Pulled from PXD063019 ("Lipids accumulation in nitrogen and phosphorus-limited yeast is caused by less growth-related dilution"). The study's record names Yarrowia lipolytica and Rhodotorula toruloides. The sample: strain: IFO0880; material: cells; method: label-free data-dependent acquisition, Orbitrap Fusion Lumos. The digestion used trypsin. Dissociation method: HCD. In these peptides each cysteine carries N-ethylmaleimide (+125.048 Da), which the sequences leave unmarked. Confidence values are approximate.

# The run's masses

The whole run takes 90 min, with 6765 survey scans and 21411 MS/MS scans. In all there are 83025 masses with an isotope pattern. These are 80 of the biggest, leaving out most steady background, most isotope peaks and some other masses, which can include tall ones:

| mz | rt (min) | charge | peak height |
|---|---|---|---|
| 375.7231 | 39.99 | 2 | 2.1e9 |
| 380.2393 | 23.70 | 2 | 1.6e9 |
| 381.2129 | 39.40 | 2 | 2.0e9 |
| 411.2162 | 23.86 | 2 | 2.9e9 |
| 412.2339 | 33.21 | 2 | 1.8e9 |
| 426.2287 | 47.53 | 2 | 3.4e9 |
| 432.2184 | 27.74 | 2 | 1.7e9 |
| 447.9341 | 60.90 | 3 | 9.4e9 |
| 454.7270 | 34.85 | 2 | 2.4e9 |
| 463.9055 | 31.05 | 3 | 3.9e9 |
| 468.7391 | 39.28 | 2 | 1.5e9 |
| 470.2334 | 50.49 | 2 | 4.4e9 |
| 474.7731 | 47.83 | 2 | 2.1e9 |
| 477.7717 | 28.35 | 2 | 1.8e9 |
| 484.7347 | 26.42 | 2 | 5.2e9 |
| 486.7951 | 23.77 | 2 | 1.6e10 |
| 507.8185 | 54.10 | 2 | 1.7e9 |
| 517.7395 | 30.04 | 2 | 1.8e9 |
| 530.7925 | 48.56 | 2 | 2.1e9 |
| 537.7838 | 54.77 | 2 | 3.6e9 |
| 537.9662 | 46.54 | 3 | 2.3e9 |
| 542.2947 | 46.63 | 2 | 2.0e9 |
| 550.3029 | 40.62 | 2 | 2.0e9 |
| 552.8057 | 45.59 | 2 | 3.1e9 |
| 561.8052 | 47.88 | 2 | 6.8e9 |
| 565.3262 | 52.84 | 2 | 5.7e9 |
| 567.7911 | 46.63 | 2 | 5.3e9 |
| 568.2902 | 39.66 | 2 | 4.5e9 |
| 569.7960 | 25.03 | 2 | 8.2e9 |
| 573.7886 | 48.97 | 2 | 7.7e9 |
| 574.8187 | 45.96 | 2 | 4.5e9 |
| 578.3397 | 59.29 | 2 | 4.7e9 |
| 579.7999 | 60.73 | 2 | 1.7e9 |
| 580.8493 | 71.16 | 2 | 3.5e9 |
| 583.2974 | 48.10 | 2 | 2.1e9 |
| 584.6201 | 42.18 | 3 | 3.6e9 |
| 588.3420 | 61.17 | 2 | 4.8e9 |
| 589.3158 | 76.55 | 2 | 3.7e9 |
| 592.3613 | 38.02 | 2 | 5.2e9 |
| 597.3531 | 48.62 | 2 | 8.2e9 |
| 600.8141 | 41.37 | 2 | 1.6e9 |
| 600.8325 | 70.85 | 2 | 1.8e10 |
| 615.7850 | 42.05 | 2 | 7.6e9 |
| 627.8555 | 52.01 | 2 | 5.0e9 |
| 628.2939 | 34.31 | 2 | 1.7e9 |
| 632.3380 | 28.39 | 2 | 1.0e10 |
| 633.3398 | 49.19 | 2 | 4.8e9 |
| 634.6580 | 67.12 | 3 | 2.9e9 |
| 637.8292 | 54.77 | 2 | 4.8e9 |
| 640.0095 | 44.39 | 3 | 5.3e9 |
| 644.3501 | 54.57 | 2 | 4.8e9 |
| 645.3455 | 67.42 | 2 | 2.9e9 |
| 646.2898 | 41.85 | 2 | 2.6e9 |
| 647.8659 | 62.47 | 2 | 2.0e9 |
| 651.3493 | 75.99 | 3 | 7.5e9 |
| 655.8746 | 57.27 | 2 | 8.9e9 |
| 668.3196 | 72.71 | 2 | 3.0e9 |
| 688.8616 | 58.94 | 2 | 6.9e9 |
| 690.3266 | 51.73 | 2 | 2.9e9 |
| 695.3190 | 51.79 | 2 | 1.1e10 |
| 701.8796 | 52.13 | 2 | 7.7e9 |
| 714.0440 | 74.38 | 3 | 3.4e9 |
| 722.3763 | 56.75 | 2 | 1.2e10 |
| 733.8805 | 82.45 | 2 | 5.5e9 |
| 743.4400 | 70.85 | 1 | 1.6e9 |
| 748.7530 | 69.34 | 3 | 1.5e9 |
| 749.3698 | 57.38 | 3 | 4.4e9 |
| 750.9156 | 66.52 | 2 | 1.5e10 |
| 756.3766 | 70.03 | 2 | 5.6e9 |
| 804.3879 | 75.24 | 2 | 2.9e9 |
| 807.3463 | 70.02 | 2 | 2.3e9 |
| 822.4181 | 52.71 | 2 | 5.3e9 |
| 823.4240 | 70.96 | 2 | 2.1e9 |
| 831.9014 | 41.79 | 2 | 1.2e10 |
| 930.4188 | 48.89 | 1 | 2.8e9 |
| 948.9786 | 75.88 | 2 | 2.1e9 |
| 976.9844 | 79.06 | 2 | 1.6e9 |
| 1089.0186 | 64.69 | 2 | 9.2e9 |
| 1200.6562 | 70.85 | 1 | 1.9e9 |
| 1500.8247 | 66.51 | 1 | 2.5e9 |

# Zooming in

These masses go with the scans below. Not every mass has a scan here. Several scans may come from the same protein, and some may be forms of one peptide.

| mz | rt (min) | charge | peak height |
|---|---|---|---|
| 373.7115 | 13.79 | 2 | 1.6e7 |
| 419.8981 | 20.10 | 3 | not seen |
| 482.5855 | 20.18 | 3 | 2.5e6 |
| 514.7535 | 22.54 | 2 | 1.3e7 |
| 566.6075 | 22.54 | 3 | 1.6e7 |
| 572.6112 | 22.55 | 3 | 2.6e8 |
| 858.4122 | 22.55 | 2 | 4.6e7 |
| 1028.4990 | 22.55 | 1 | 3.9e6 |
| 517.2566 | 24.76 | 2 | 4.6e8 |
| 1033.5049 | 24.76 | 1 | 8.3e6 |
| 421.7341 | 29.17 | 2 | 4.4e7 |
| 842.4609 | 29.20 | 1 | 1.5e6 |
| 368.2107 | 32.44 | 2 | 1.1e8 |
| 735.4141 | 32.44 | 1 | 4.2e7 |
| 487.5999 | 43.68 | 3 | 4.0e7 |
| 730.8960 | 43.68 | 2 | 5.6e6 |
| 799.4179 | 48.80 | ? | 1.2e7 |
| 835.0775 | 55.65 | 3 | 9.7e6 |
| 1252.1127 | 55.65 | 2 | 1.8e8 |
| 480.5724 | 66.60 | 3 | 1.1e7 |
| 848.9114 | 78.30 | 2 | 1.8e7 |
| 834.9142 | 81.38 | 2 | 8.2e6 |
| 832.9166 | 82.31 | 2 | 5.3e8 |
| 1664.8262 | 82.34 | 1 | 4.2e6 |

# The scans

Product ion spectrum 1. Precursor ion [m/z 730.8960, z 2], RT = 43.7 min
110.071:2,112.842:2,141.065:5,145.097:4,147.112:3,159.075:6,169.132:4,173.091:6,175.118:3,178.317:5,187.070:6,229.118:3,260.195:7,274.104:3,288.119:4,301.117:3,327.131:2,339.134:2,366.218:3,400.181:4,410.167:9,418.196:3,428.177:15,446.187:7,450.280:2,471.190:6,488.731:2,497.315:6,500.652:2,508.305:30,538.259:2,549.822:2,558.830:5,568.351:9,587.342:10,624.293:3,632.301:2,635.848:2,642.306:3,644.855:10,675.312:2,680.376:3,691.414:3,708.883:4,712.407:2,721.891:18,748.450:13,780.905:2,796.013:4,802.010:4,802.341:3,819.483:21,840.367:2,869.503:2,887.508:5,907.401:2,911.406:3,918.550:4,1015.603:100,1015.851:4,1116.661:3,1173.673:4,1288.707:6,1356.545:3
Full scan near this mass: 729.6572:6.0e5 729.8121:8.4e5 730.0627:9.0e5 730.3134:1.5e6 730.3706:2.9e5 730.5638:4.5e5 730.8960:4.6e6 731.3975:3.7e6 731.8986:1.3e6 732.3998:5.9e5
Ion assignments:
| m/z | ion |
|---|---|
| 141.065 | int GT-H2O |
| 145.097 | a2 |
| 147.112 | y1 |
| 159.075 | int GT |
| 173.091 | b2 |
| 187.070 | int AD |
| 274.104 | int DGT |
| 288.119 | b3 |
| 327.131 | b4-H2O |
| 366.218 | y7-NH3(2+) |
| 418.196 | a5 |
| 428.177 | b5-H2O |
| 446.187 | b5 |
| 450.280 | y3 |
| 508.305 | y10(2+) |
| 549.822 | y11-H2O(2+) |
| 558.830 | y11(2+) |
| 587.342 | y12(2+) |
| 624.293 | b7-H2O |
| 635.848 | y13-H2O(2+) |
| 642.306 | b7 |
| 644.855 | y13(2+) |
| 680.376 | y14(2+) |
| 691.414 | y6 |
| 721.891 | prec-H2O(2+) |
| 748.450 | y7 |
| 819.483 | y8 |
| 918.550 | y9 |
| 1015.603 | y10 |
| 1116.661 | y11 |
| 1173.673 | y12 |
| 1288.707 | y13 |
Candidates, best first:
  TADGTPVAGGALFRK	99%

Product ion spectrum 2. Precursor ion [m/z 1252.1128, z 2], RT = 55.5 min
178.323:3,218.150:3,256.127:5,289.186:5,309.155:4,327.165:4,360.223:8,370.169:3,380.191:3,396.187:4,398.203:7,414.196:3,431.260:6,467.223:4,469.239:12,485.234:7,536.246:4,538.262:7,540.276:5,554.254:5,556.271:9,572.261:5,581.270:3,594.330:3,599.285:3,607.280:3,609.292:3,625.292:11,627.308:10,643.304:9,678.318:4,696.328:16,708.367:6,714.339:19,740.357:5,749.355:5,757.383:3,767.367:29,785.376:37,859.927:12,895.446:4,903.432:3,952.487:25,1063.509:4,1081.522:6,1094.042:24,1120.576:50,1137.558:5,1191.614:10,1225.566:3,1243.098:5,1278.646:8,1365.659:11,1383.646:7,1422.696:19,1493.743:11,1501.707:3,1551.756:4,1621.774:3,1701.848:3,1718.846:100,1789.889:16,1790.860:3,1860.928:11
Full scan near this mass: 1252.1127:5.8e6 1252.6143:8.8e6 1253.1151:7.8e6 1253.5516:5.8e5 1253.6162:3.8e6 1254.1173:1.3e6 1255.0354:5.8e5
Ion assignments:
| m/z | ion |
|---|---|
| 218.150 | y2 |
| 256.127 | int ASP |
| 289.186 | y3 |
| 327.165 | int ASPA |
| 360.223 | y4 |
| 396.187 | b5-H2O |
| 398.203 | int PASAA |
| 414.196 | b5 |
| 431.260 | y5 |
| 467.223 | b6-H2O |
| 469.239 | int PASAAA |
| 485.234 | b6 |
| 554.254 | b7-H2O |
| 572.261 | b7 |
| 625.292 | b8-H2O |
| 643.304 | b8 |
| 696.328 | b9-H2O |
| 708.367 | y7 |
| 714.339 | b9 |
| 757.383 | a10 |
| 767.367 | b10-H2O |
| 785.376 | b10 |
| 859.927 | y18(2+) |
| 895.446 | y19(2+) |
| 952.487 | y9 |
| 1063.509 | b13-H2O |
| 1081.522 | b13 |
| 1094.042 | y24(2+) |
| 1120.576 | y11 |
| 1137.558 | y25(2+) |
| 1191.614 | y12 |
| 1225.566 | b15 |
| 1243.098 | prec-H2O(2+) |
| 1278.646 | y13 |
| 1383.646 | b17 |
| 1422.696 | y15 |
| 1493.743 | y16 |
| 1718.846 | y18 |
| 1789.889 | y19 |
| 1860.928 | y20 |
Candidates, best first:
  ASASPASAAAPQAGSSAPAPFNYAAAAK	99%

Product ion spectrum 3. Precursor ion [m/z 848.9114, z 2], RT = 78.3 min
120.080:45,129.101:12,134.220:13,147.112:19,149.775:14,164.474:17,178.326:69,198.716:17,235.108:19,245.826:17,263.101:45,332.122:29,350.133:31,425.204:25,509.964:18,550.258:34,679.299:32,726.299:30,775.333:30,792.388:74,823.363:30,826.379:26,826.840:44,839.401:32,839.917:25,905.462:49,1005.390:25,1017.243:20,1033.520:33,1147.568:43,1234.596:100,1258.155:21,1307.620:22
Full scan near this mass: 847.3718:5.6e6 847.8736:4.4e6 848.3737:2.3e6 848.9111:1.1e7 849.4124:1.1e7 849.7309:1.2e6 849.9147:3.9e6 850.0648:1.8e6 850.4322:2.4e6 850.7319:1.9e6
Ion assignments:
| m/z | ion |
|---|---|
| 120.080 | Imm-F |
| 129.101 | y1-H2O |
| 147.112 | y1 |
| 235.108 | a2 |
| 263.101 | b2 |
| 332.122 | b3-H2O |
| 350.133 | b3 |
| 550.258 | b5 |
| 679.299 | y5 |
| 775.333 | b7-NH3 |
| 792.388 | y6 |
| 839.917 | prec-H2O(2+) |
| 905.462 | y7 |
| 1033.520 | y8 |
| 1147.568 | b10 |
| 1234.596 | y10 |
Candidates, best first:
  FDSISNQILEW(diox)ANK	85%

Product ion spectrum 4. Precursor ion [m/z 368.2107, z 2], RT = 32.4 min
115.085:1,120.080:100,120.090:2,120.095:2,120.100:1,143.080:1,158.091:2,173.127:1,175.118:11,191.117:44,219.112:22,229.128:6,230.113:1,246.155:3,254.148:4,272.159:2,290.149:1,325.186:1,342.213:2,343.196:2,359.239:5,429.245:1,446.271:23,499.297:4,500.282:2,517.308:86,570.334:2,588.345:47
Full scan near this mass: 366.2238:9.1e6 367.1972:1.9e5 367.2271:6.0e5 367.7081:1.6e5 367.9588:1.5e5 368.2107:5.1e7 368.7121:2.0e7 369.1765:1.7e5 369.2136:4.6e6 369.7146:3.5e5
Ion assignments:
| m/z | ion |
|---|---|
| 115.085 | int AA-CO |
| 120.080 | Imm-F |
| 143.080 | int AA |
| 158.091 | y1-NH3 |
| 175.118 | y1 |
| 191.117 | a2 |
| 219.112 | b2 |
| 229.128 | y2-NH3 |
| 230.113 | int AAS |
| 246.155 | y2 |
| 254.148 | int ASL-H2O |
| 272.159 | int ASL |
| 290.149 | b3 |
| 342.213 | y3-NH3 |
| 343.196 | int AASL |
| 359.239 | y3 |
| 429.245 | y4-NH3 |
| 446.271 | y4 |
| 499.297 | y5-H2O |
| 500.282 | y5-NH3 |
| 517.308 | y5 |
| 570.334 | y6-H2O |
| 588.345 | y6 |
Candidates, best first:
  FAASLAR	98%

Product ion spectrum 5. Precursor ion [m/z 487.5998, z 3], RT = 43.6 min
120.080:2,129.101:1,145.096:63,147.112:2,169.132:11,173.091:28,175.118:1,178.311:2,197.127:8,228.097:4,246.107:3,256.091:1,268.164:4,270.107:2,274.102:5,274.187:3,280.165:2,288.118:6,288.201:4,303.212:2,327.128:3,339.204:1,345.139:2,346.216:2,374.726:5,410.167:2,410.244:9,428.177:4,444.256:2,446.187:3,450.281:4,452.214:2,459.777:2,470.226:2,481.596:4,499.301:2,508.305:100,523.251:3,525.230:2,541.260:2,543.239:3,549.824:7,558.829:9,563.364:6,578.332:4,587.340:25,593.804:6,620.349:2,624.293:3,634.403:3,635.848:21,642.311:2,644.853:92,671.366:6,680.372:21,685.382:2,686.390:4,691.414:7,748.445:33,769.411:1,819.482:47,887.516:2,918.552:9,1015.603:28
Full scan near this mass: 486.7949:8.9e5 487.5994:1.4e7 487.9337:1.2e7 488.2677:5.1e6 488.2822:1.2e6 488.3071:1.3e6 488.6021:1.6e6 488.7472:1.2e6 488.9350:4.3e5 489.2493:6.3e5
The same neutral mass as scan 1, in a different charge state and at about the same time. Shared peaks include that scan's y8, y9, y10, y10(2+), y11(2+), y12(2+), y13(2+) and y14(2+).
Ion assignments:
| m/z | ion |
|---|---|
| 120.080 | Imm-F |
| 129.101 | y1-H2O |
| 145.096 | a2 |
| 147.112 | y1 |
| 169.132 | int PV-CO |
| 173.091 | b2 |
| 197.127 | int PV |
| 256.091 | int DGT-H2O |
| 268.164 | int PVA |
| 270.107 | b3-H2O |
| 274.102 | int DGT |
| 288.118 | b3 |
| 303.212 | y2 |
| 327.128 | b4-H2O |
| 345.139 | b4 |
| 346.216 | y6(2+) |
| 374.726 | y7(2+) |
| 410.244 | y8(2+) |
| 428.177 | b5-H2O |
| 446.187 | b5 |
| 450.281 | y3 |
| 459.777 | y9(2+) |
| 481.596 | prec-H2O(3+) |
| 508.305 | y10(2+) |
| 525.230 | b6-H2O |
| 543.239 | b6 |
| 549.824 | y11-H2O(2+) |
| 558.829 | y11(2+) |
| 563.364 | y4 |
| 578.332 | y12-H2O(2+) |
| 587.340 | y12(2+) |
| 624.293 | b7-H2O |
| 634.403 | y5 |
| 635.848 | y13-H2O(2+) |
| 642.311 | b7 |
| 644.853 | y13(2+) |
| 671.366 | y14-H2O(2+) |
| 680.372 | y14(2+) |
| 748.445 | y7 |
| 819.482 | y8 |
| 918.552 | y9 |
| 1015.603 | y10 |
Candidates, best first:
  TADGTPVAGGALFRK	99%

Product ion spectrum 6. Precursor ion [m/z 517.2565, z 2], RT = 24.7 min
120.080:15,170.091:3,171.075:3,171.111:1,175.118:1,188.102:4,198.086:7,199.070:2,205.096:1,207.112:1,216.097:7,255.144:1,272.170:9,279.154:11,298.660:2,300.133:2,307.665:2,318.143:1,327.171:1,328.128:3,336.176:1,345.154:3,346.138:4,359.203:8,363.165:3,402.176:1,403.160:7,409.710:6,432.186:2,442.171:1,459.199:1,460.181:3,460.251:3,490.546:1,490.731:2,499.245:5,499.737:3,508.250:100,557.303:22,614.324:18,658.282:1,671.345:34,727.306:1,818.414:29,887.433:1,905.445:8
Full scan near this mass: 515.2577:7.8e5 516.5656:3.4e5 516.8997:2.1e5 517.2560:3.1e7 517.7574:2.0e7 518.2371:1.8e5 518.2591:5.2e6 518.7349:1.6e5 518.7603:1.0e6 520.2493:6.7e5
Ion assignments:
| m/z | ion |
|---|---|
| 120.080 | Imm-F |
| 175.118 | y1 |
| 188.102 | a2 |
| 198.086 | b2-H2O |
| 199.070 | b2-NH3 |
| 205.096 | int FG |
| 216.097 | b2 |
| 255.144 | y2-NH3 |
| 272.170 | y2 |
| 279.154 | y5(2+) |
| 298.660 | y6-H2O(2+) |
| 307.665 | y6(2+) |
| 327.171 | y7-H2O(2+) |
| 336.176 | y7(2+) |
| 345.154 | b3-H2O |
| 346.138 | b3-NH3 |
| 359.203 | y3 |
| 363.165 | b3 |
| 402.176 | b4-H2O |
| 403.160 | b4-NH3 |
| 409.710 | y8(2+) |
| 459.199 | b5-H2O |
| 460.181 | b5-NH3 |
| 460.251 | y4 |
| 508.250 | prec-H2O(2+) |
| 557.303 | y5 |
| 614.324 | y6 |
| 658.282 | b7-NH3 |
| 671.345 | y7 |
| 818.414 | y8 |
| 887.433 | y9-H2O |
| 905.445 | y9 |
Candidates, best first:
  QSFGGPTSPR	99%

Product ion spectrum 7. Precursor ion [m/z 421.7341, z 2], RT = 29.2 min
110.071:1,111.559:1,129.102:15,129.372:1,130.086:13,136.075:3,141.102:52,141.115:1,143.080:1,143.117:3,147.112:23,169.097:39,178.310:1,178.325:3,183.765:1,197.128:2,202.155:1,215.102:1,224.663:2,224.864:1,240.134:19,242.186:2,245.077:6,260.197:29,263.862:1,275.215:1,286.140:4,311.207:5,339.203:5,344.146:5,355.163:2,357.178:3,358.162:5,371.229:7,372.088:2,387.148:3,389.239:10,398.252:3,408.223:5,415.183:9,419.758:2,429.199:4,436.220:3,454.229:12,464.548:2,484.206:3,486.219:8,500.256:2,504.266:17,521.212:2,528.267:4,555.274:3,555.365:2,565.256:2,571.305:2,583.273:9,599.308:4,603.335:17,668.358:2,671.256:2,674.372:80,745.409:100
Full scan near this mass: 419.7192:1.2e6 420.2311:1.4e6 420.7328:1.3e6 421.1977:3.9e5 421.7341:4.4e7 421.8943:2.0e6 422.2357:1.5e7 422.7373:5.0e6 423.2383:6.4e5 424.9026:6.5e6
Ion assignments:
| m/z | ion |
|---|---|
| 129.102 | y1-H2O |
| 130.086 | y1-NH3 |
| 141.102 | a2 |
| 143.080 | int AA |
| 147.112 | y1 |
| 169.097 | b2 |
| 215.102 | int VD |
| 240.134 | b3 |
| 242.186 | y2-H2O |
| 245.077 | int DE |
| 260.197 | y2 |
| 286.140 | int AVD |
| 311.207 | a4 |
| 339.203 | b4 |
| 344.146 | int VDE |
| 357.178 | int AAVD |
| 358.162 | int DEL |
| 371.229 | y3-H2O |
| 389.239 | y3 |
| 415.183 | int AVDE |
| 436.220 | b5-H2O |
| 454.229 | b5 |
| 504.266 | y4 |
| 555.274 | a6 |
| 565.256 | b6-H2O |
| 583.273 | b6 |
| 603.335 | y5 |
| 674.372 | y6 |
| 745.409 | y7 |
Candidates, best first:
  PAAVDELK	99%

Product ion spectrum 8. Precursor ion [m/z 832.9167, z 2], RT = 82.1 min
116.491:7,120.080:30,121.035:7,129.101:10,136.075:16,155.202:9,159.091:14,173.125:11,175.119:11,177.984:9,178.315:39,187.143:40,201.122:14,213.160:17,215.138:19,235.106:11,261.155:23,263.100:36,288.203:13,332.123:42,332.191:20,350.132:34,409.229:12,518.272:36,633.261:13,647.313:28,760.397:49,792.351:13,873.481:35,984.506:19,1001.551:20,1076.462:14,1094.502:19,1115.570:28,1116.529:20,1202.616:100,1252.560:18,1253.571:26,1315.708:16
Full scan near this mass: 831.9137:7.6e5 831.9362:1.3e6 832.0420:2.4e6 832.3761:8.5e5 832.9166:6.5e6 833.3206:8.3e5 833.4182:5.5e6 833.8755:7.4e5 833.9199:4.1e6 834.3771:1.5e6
Compared with scan 3, the neutral mass is about 31.99 Da lighter. Shared peaks include scan 3's b2 and b3. Moved by the same mass: that scan's y5 to 647.313, y6 to 760.397, y7 to 873.481, y8 to 1001.551, y10 to 1202.616.
Ion assignments:
| m/z | ion |
|---|---|
| 120.080 | Imm-F |
| 129.101 | y1-H2O |
| 159.091 | Imm-W |
| 201.122 | int SI |
| 235.106 | a2 |
| 261.155 | y2 |
| 263.100 | b2 |
| 332.123 | b3-H2O |
| 332.191 | y3 |
| 350.132 | b3 |
| 518.272 | y4 |
| 647.313 | y5 |
| 760.397 | y6 |
| 792.351 | b7 |
| 873.481 | y7 |
| 984.506 | y8-NH3 |
| 1001.551 | y8 |
| 1115.570 | y9 |
| 1202.616 | y10 |
| 1315.708 | y11 |
Candidates, best first:
  FDSISNQILEWANK	99%

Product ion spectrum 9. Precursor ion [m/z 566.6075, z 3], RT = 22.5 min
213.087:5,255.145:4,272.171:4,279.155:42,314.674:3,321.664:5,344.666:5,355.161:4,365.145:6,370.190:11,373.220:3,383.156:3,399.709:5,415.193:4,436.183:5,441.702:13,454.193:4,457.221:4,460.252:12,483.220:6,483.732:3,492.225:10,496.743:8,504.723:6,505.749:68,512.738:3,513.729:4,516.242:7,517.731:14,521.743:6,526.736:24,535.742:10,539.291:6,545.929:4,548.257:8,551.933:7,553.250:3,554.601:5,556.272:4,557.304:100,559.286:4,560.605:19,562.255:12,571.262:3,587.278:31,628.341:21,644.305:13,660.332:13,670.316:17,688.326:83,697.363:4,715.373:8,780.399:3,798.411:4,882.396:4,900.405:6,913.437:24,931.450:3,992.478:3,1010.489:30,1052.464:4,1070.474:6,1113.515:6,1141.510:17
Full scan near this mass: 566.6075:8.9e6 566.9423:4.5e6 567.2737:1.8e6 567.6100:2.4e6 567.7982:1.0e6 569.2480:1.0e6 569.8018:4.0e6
Ion assignments:
| m/z | ion |
|---|---|
| 213.087 | int PD |
| 255.145 | y2-NH3 |
| 272.171 | y2 |
| 279.155 | y5(2+) |
| 314.674 | y6(2+) |
| 344.666 | b6(2+) |
| 373.220 | y3 |
| 383.156 | int PDT(-h2o)S |
| 399.709 | y8(2+) |
| 415.193 | b3 |
| 441.702 | b8-H2O(2+) |
| 454.193 | int PDT(-h2o)SA |
| 457.221 | y9(2+) |
| 460.252 | y4 |
| 483.220 | b9-H2O(2+) |
| 492.225 | b9(2+) |
| 496.743 | y10-H2O(2+) |
| 505.749 | y10(2+) |
| 516.242 | b4 |
| 526.736 | b10-H2O(2+) |
| 535.742 | b10(2+) |
| 539.291 | y5-H2O |
| 556.272 | y11(2+) |
| 557.304 | y5 |
| 559.286 | a5 |
| 560.605 | prec-H2O(3+) |
| 562.255 | b11-H2O(2+) |
| 571.262 | b11(2+) |
| 587.278 | b5 |
| 628.341 | y6 |
| 660.332 | a6 |
| 670.316 | b6-H2O |
| 688.326 | b6 |
| 697.363 | y7-H2O |
| 715.373 | y7 |
| 780.399 | y8-H2O |
| 798.411 | y8 |
| 882.396 | b8-H2O |
| 900.405 | b8 |
| 913.437 | y9 |
| 992.478 | y10-H2O |
| 1010.489 | y10 |
| 1052.464 | b10-H2O |
| 1070.474 | b10 |
| 1113.515 | a11 |
| 1141.510 | b11 |
Candidates, best first:
  REETATPDT(-h2o)SAPSTPR	85%

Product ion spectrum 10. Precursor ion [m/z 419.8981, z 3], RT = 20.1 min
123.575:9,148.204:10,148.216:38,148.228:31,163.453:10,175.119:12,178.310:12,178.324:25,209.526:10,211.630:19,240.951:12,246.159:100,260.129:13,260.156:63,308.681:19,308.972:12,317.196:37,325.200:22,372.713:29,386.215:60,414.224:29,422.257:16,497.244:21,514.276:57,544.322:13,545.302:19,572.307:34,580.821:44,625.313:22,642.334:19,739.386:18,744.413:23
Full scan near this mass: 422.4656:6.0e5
Ion assignments:
| m/z | ion |
|---|---|
| 175.119 | y1 |
| 211.630 | b4(2+) |
| 260.156 | b5(2+) |
| 308.681 | b6(2+) |
| 325.200 | b3 |
| 372.713 | b7(2+) |
| 386.215 | y4 |
| 414.224 | prec-NH3(3+) |
| 422.257 | b4 |
| 497.244 | y5-NH3 |
| 514.276 | y5 |
| 545.302 | y10(2+) |
| 572.307 | y11-NH3(2+) |
| 580.821 | y11(2+) |
| 625.313 | y6-NH3 |
| 642.334 | y6 |
| 739.386 | y7 |
| 744.413 | b7 |
Candidates, best first:
  PARPPPQQGGPR	99%

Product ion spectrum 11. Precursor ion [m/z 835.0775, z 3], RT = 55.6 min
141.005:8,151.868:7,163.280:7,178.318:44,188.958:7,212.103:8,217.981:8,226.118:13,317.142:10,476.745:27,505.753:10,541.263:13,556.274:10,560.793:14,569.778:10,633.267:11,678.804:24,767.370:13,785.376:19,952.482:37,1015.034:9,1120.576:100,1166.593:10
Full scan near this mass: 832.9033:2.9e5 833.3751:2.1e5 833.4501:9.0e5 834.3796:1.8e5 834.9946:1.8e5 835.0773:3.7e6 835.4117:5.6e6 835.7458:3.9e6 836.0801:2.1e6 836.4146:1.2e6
The same neutral mass as scan 2, in a different charge state and at about the same time. Shared peaks include that scan's b10, y9 and y11.
Ion assignments:
| m/z | ion |
|---|---|
| 212.103 | b3-H2O |
| 226.118 | int PQ |
| 317.142 | b4 |
| 476.745 | y9(2+) |
| 560.793 | y11(2+) |
| 767.370 | b10-H2O |
| 785.376 | b10 |
| 952.482 | y9 |
| 1120.576 | y11 |
Candidates, best first:
  ASASPASAAAPQAGSSAPAPFNYAAAAK	60%

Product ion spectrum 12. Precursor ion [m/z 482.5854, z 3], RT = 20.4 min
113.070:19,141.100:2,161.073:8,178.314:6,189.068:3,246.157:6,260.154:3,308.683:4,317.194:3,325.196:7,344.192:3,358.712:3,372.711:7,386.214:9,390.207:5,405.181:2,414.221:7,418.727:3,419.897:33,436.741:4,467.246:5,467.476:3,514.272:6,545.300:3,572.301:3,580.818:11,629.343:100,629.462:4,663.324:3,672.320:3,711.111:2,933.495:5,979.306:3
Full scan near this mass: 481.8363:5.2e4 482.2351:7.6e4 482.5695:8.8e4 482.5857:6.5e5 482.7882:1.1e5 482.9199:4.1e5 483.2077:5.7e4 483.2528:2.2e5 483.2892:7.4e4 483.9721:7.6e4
Against scan 10, this peptide measures about 188.06 Da heavier. The peaks in common include that scan's y4, y5, y10(2+) and y11(2+).
Ion assignments:
| m/z | ion |
|---|---|
| 161.073 | a2 |
| 189.068 | b2 |
| 325.196 | int PAR |
| 386.214 | y4 |
| 418.727 | y8(2+) |
| 419.897 | y12(3+) |
| 467.246 | y9(2+) |
| 514.272 | y5 |
| 545.300 | y10(2+) |
| 572.301 | y11-NH3(2+) |
| 580.818 | y11(2+) |
| 629.343 | y12(2+) |
| 933.495 | y9 |
Candidates, best first:
  GMPARPPPQQGGPR	99%

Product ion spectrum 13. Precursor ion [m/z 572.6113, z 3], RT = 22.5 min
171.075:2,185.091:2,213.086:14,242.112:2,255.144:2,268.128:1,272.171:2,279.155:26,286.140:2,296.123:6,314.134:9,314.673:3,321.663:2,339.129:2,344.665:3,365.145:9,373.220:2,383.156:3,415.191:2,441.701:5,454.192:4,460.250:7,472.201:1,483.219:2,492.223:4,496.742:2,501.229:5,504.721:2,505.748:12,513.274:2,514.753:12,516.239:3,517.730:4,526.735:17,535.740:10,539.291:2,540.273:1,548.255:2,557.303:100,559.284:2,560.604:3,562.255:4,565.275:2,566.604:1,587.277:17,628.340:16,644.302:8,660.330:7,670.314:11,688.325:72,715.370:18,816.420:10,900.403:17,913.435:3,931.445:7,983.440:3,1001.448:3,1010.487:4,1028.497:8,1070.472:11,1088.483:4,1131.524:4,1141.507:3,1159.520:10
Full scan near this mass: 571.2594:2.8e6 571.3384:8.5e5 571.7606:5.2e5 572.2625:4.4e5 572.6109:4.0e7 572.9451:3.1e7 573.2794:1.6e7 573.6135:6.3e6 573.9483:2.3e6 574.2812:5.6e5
Against scan 9, the neutral mass is about 18.01 Da heavier. Recurring here: scan 9's y2, y3, y4, y5, y5(2+), y6, y6(2+) and y7. Shifted by that mass, divided by the ion's charge: scan 9's b9(2+) to 501.229, b10 to 1088.483, b11 to 1159.520, y8 to 816.420, y9 to 931.445.
Ion assignments:
| m/z | ion |
|---|---|
| 185.091 | int PS |
| 213.086 | int PD |
| 255.144 | y2-NH3 |
| 268.128 | int PST-H2O |
| 272.171 | y2 |
| 279.155 | y5(2+) |
| 286.140 | int PST |
| 296.123 | int TPD-H2O |
| 314.134 | int TPD |
| 314.673 | y6(2+) |
| 344.665 | b6(2+) |
| 373.220 | y3 |
| 415.191 | b3 |
| 441.701 | b8-H2O(2+) |
| 460.250 | y4 |
| 472.201 | int PDTSA |
| 492.223 | b9-H2O(2+) |
| 501.229 | b9(2+) |
| 505.748 | y10-H2O(2+) |
| 514.753 | y10(2+) |
| 516.239 | b4 |
| 535.740 | b10-H2O(2+) |
| 539.291 | y5-H2O |
| 540.273 | y5-NH3 |
| 557.303 | y5 |
| 559.284 | a5 |
| 565.275 | y11(2+) |
| 566.604 | prec-H2O(3+) |
| 587.277 | b5 |
| 628.340 | y6 |
| 660.330 | a6 |
| 670.314 | b6-H2O |
| 688.325 | b6 |
| 715.370 | y7 |
| 816.420 | y8 |
| 900.403 | b8 |
| 913.435 | y9-H2O |
| 931.445 | y9 |
| 983.440 | b9-H2O |
| 1001.448 | b9 |
| 1010.487 | y10-H2O |
| 1028.497 | y10 |
| 1070.472 | b10-H2O |
| 1088.483 | b10 |
| 1131.524 | a11 |
| 1141.507 | b11-H2O |
| 1159.520 | b11 |
Candidates, best first:
  REETATPDTSAPSTPR	99%

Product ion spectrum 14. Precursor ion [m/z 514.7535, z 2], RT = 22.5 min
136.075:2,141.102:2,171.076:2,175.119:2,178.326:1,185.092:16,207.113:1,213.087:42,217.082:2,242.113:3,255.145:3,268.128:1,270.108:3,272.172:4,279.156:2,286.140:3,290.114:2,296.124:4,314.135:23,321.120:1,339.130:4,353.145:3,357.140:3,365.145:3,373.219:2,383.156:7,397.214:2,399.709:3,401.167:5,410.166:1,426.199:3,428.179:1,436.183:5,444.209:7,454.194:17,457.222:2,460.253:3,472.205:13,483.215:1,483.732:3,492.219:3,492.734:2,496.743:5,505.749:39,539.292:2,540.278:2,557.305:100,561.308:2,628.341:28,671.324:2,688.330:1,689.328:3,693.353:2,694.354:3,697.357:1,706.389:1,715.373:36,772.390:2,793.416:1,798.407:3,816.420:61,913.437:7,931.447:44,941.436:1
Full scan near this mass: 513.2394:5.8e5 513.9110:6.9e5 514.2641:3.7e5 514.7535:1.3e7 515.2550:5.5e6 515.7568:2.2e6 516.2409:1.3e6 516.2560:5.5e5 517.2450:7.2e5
Against scan 13, this peptide measures about 687.32 Da lighter. The two peak together, so the shorter may have broken off the longer in the ion source. Recurring here: scan 13's y3, y4, y5, y5(2+), y6, y7, y8 and y9. Shifted by that mass: that scan's b8 to 213.087 (b2 here), b9 to 314.135 (b3 here), b10 to 401.167 (b4 here), b11 to 472.205 (b5 here).
Ion assignments:
| m/z | ion |
|---|---|
| 175.119 | y1 |
| 185.092 | a2 |
| 213.087 | b2 |
| 217.082 | int DT |
| 255.145 | y2-NH3 |
| 272.172 | y2 |
| 279.156 | y5(2+) |
| 286.140 | a3 |
| 296.124 | b3-H2O |
| 314.135 | b3 |
| 373.219 | y3 |
| 383.156 | b4-H2O |
| 399.709 | y8-H2O(2+) |
| 401.167 | b4 |
| 444.209 | a5 |
| 454.194 | b5-H2O |
| 457.222 | y9-H2O(2+) |
| 460.253 | y4 |
| 472.205 | b5 |
| 505.749 | prec-H2O(2+) |
| 539.292 | y5-H2O |
| 540.278 | y5-NH3 |
| 557.305 | y5 |
| 628.341 | y6 |
| 697.357 | y7-H2O |
| 715.373 | y7 |
| 798.407 | y8-H2O |
| 816.420 | y8 |
| 913.437 | y9-H2O |
| 931.447 | y9 |
Candidates, best first:
  PDTSAPSTPR	99%

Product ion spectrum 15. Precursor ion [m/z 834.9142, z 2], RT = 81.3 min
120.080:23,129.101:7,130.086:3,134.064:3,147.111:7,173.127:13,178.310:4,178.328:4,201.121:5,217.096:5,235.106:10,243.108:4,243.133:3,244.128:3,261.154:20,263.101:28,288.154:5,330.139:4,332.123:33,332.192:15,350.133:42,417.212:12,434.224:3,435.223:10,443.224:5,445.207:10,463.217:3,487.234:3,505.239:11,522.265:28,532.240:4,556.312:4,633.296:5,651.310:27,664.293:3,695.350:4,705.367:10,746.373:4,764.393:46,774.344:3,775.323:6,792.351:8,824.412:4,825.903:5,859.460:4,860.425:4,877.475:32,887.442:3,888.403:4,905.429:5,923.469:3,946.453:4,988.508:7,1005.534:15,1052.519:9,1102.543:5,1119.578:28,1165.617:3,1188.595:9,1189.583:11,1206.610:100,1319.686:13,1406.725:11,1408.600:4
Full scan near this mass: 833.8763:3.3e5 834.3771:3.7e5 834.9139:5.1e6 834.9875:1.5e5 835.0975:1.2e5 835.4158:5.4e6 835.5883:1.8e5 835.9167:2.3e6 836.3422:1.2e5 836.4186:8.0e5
Compared with scan 8, the neutral mass is about 4.00 Da heavier. Shared peaks include scan 8's b2, b3, b7, y2 and y3. Shifted by that mass: that scan's y4 to 522.265, y5 to 651.310, y6 to 764.393, y7 to 877.475, y8 to 1005.534.
Ion assignments:
| m/z | ion |
|---|---|
| 120.080 | Imm-F |
| 129.101 | y1-H2O |
| 130.086 | y1-NH3 |
| 147.111 | y1 |
| 173.127 | int SI-CO |
| 201.121 | int SI |
| 235.106 | a2 |
| 243.108 | int NQ |
| 243.133 | int LE |
| 244.128 | y2-NH3 |
| 261.154 | y2 |
| 263.101 | b2 |
| 288.154 | int SIS |
| 330.139 | int SNQ |
| 332.123 | b3-H2O |
| 332.192 | y3 |
| 350.133 | b3 |
| 435.223 | a4 |
| 443.224 | int ISNQ |
| 445.207 | b4-H2O |
| 463.217 | b4 |
| 505.239 | y4-NH3 |
| 522.265 | y4 |
| 532.240 | b5-H2O |
| 633.296 | y5-H2O |
| 651.310 | y5 |
| 664.293 | b6 |
| 695.350 | y12-NH3(2+) |
| 746.373 | y6-H2O |
| 764.393 | y6 |
| 774.344 | b7-H2O |
| 775.323 | b7-NH3 |
| 792.351 | b7 |
| 825.903 | prec-H2O(2+) |
| 859.460 | y7-H2O |
| 877.475 | y7 |
| 888.403 | b8-NH3 |
| 905.429 | b8 |
| 988.508 | y8-NH3 |
| 1005.534 | y8 |
| 1102.543 | y9-NH3 |
| 1119.578 | y9 |
| 1188.595 | y10-H2O |
| 1189.583 | y10-NH3 |
| 1206.610 | y10 |
| 1319.686 | y11 |
| 1406.725 | y12 |
Candidates, best first:
  FDSISNQILEW(kyn)ANK	90%

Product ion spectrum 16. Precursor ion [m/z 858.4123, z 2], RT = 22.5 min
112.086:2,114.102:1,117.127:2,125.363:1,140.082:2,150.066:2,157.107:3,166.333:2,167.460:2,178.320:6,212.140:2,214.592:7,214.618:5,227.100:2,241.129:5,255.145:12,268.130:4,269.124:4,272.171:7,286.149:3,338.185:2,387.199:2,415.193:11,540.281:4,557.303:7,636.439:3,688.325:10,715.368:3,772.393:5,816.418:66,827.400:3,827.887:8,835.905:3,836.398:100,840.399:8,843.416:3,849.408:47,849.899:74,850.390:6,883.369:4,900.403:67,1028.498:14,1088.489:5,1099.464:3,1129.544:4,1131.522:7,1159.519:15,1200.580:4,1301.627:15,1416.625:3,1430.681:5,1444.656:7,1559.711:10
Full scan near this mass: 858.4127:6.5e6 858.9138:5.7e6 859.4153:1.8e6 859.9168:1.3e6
The same neutral mass as scan 13, in a different charge state and at about the same time. Shared peaks include that scan's b8, b10, b11, y2, y5, y7, y8 and y10.
Ion assignments:
| m/z | ion |
|---|---|
| 112.086 | Imm-R-NH3 |
| 157.107 | y1-H2O |
| 255.145 | y2-NH3 |
| 269.124 | b2-NH3 |
| 272.171 | y2 |
| 286.149 | b2 |
| 387.199 | a3 |
| 415.193 | b3 |
| 540.281 | y5-NH3 |
| 557.303 | y5 |
| 688.325 | b6 |
| 715.368 | y7 |
| 816.418 | y8 |
| 849.408 | prec-H2O(2+) |
| 849.899 | prec-NH3(2+) |
| 883.369 | b8-NH3 |
| 900.403 | b8 |
| 1028.498 | y10 |
| 1088.489 | b10 |
| 1129.544 | y11 |
| 1131.522 | a11 |
| 1159.519 | b11 |
| 1200.580 | y12 |
| 1301.627 | y13 |
| 1430.681 | y14 |
| 1444.656 | b14 |
| 1559.711 | y15 |
Candidates, best first:
  REETATPDTSAPSTPR	99%

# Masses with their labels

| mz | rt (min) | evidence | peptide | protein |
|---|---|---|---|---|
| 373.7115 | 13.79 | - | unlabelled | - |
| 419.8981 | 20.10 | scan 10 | PARPPPQQGGPR | BY PROTMAP: gi|472587272|gb|EMS24771.1| translation initiation factor eIF-4F [Rhodosporidium toruloides NP11] gi|647401199|emb|CDR47281.1| RHTO0S14e01486g1_1 [Rhodosporidium toruloides] (A0A0K3CEB0) |
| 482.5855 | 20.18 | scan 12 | GMPARPPPQQGGPR | BY PROTMAP: gi|472587272|gb|EMS24771.1| translation initiation factor eIF-4F [Rhodosporidium toruloides NP11] gi|647401199|emb|CDR47281.1| RHTO0S14e01486g1_1 [Rhodosporidium toruloides] (A0A0K3CEB0) |
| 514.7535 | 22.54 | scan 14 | PDTSAPSTPR | BY PROTMAP: gi|472587272|gb|EMS24771.1| translation initiation factor eIF-4F [Rhodosporidium toruloides NP11] gi|647401199|emb|CDR47281.1| RHTO0S14e01486g1_1 [Rhodosporidium toruloides] (A0A0K3CEB0) |
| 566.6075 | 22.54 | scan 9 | REETATPDT(-h2o)SAPSTPR | BY PROTMAP: gi|472587272|gb|EMS24771.1| translation initiation factor eIF-4F [Rhodosporidium toruloides NP11] gi|647401199|emb|CDR47281.1| RHTO0S14e01486g1_1 [Rhodosporidium toruloides] (A0A0K3CEB0) |
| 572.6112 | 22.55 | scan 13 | REETATPDTSAPSTPR | BY PROTMAP: gi|472587272|gb|EMS24771.1| translation initiation factor eIF-4F [Rhodosporidium toruloides NP11] gi|647401199|emb|CDR47281.1| RHTO0S14e01486g1_1 [Rhodosporidium toruloides] (A0A0K3CEB0) |
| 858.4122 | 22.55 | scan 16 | REETATPDTSAPSTPR | BY PROTMAP: gi|472587272|gb|EMS24771.1| translation initiation factor eIF-4F [Rhodosporidium toruloides NP11] gi|647401199|emb|CDR47281.1| RHTO0S14e01486g1_1 [Rhodosporidium toruloides] (A0A0K3CEB0) |
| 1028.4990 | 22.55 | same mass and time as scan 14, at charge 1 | PDTSAPSTPR | BY PROTMAP: gi|472587272|gb|EMS24771.1| translation initiation factor eIF-4F [Rhodosporidium toruloides NP11] gi|647401199|emb|CDR47281.1| RHTO0S14e01486g1_1 [Rhodosporidium toruloides] (A0A0K3CEB0) |
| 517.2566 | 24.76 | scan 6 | QSFGGPTSPR | BY PROTMAP: gi|472587272|gb|EMS24771.1| translation initiation factor eIF-4F [Rhodosporidium toruloides NP11] gi|647401199|emb|CDR47281.1| RHTO0S14e01486g1_1 [Rhodosporidium toruloides] (A0A0K3CEB0) |
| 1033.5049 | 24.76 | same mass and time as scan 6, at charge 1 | QSFGGPTSPR | BY PROTMAP: gi|472587272|gb|EMS24771.1| translation initiation factor eIF-4F [Rhodosporidium toruloides NP11] gi|647401199|emb|CDR47281.1| RHTO0S14e01486g1_1 [Rhodosporidium toruloides] (A0A0K3CEB0) |
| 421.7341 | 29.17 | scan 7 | PAAVDELK | BY PROTMAP: gi|472587272|gb|EMS24771.1| translation initiation factor eIF-4F [Rhodosporidium toruloides NP11] gi|647401199|emb|CDR47281.1| RHTO0S14e01486g1_1 [Rhodosporidium toruloides] (A0A0K3CEB0) |
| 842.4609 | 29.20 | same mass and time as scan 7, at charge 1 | PAAVDELK | BY PROTMAP: gi|472587272|gb|EMS24771.1| translation initiation factor eIF-4F [Rhodosporidium toruloides NP11] gi|647401199|emb|CDR47281.1| RHTO0S14e01486g1_1 [Rhodosporidium toruloides] (A0A0K3CEB0) |
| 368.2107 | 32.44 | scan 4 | FAASLAR | BY PROTMAP: gi|472587272|gb|EMS24771.1| translation initiation factor eIF-4F [Rhodosporidium toruloides NP11] gi|647401199|emb|CDR47281.1| RHTO0S14e01486g1_1 [Rhodosporidium toruloides] (A0A0K3CEB0) |
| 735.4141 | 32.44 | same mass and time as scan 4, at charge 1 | FAASLAR | BY PROTMAP: gi|472587272|gb|EMS24771.1| translation initiation factor eIF-4F [Rhodosporidium toruloides NP11] gi|647401199|emb|CDR47281.1| RHTO0S14e01486g1_1 [Rhodosporidium toruloides] (A0A0K3CEB0) |
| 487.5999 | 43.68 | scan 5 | TADGTPVAGGALFRK | BY PROTMAP: gi|472587272|gb|EMS24771.1| translation initiation factor eIF-4F [Rhodosporidium toruloides NP11] gi|647401199|emb|CDR47281.1| RHTO0S14e01486g1_1 [Rhodosporidium toruloides] (A0A0K3CEB0) |
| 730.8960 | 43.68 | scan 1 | TADGTPVAGGALFRK | BY PROTMAP: gi|472587272|gb|EMS24771.1| translation initiation factor eIF-4F [Rhodosporidium toruloides NP11] gi|647401199|emb|CDR47281.1| RHTO0S14e01486g1_1 [Rhodosporidium toruloides] (A0A0K3CEB0) |
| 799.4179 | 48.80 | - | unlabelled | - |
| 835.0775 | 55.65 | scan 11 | ASASPASAAAPQAGSSAPAPFNYAAAAK (uncertain) | BY PROTMAP: gi|472587272|gb|EMS24771.1| translation initiation factor eIF-4F [Rhodosporidium toruloides NP11] gi|647401199|emb|CDR47281.1| RHTO0S14e01486g1_1 [Rhodosporidium toruloides] (A0A0K3CEB0), if the peptide is right |
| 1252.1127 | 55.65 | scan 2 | ASASPASAAAPQAGSSAPAPFNYAAAAK | BY PROTMAP: gi|472587272|gb|EMS24771.1| translation initiation factor eIF-4F [Rhodosporidium toruloides NP11] gi|647401199|emb|CDR47281.1| RHTO0S14e01486g1_1 [Rhodosporidium toruloides] (A0A0K3CEB0) |
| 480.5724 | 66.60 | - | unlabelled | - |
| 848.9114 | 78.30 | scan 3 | FDSISNQILEW(diox)ANK | BY PROTMAP: gi|472587272|gb|EMS24771.1| translation initiation factor eIF-4F [Rhodosporidium toruloides NP11] gi|647401199|emb|CDR47281.1| RHTO0S14e01486g1_1 [Rhodosporidium toruloides] (A0A0K3CEB0) |
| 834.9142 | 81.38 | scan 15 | FDSISNQILEW(kyn)ANK | BY PROTMAP: gi|472587272|gb|EMS24771.1| translation initiation factor eIF-4F [Rhodosporidium toruloides NP11] gi|647401199|emb|CDR47281.1| RHTO0S14e01486g1_1 [Rhodosporidium toruloides] (A0A0K3CEB0) |
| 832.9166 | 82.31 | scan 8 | FDSISNQILEWANK | BY PROTMAP: gi|472587272|gb|EMS24771.1| translation initiation factor eIF-4F [Rhodosporidium toruloides NP11] gi|647401199|emb|CDR47281.1| RHTO0S14e01486g1_1 [Rhodosporidium toruloides] (A0A0K3CEB0) |
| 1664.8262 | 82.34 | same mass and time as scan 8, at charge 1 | FDSISNQILEWANK | BY PROTMAP: gi|472587272|gb|EMS24771.1| translation initiation factor eIF-4F [Rhodosporidium toruloides NP11] gi|647401199|emb|CDR47281.1| RHTO0S14e01486g1_1 [Rhodosporidium toruloides] (A0A0K3CEB0) |

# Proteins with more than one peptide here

- Scans 1, 2, 3, 4, 5, 6, 7, 8, 9, 10, 12, 13, 14, 15 and 16: 10 peptides of BY PROTMAP: gi|472587272|gb|EMS24771.1| translation initiation factor eIF-4F [Rhodosporidium toruloides NP11] gi|647401199|emb|CDR47281.1| RHTO0S14e01486g1_1 [Rhodosporidium toruloides] (FGENESH: predicted gene_2.561, A0A0K3CEB0). These scans cover residues 169-196, 471-494, 776-799, 1042-1048, 1160-1173 and 1226-1240 of its 1744 residues. Scan 11 may belong here too.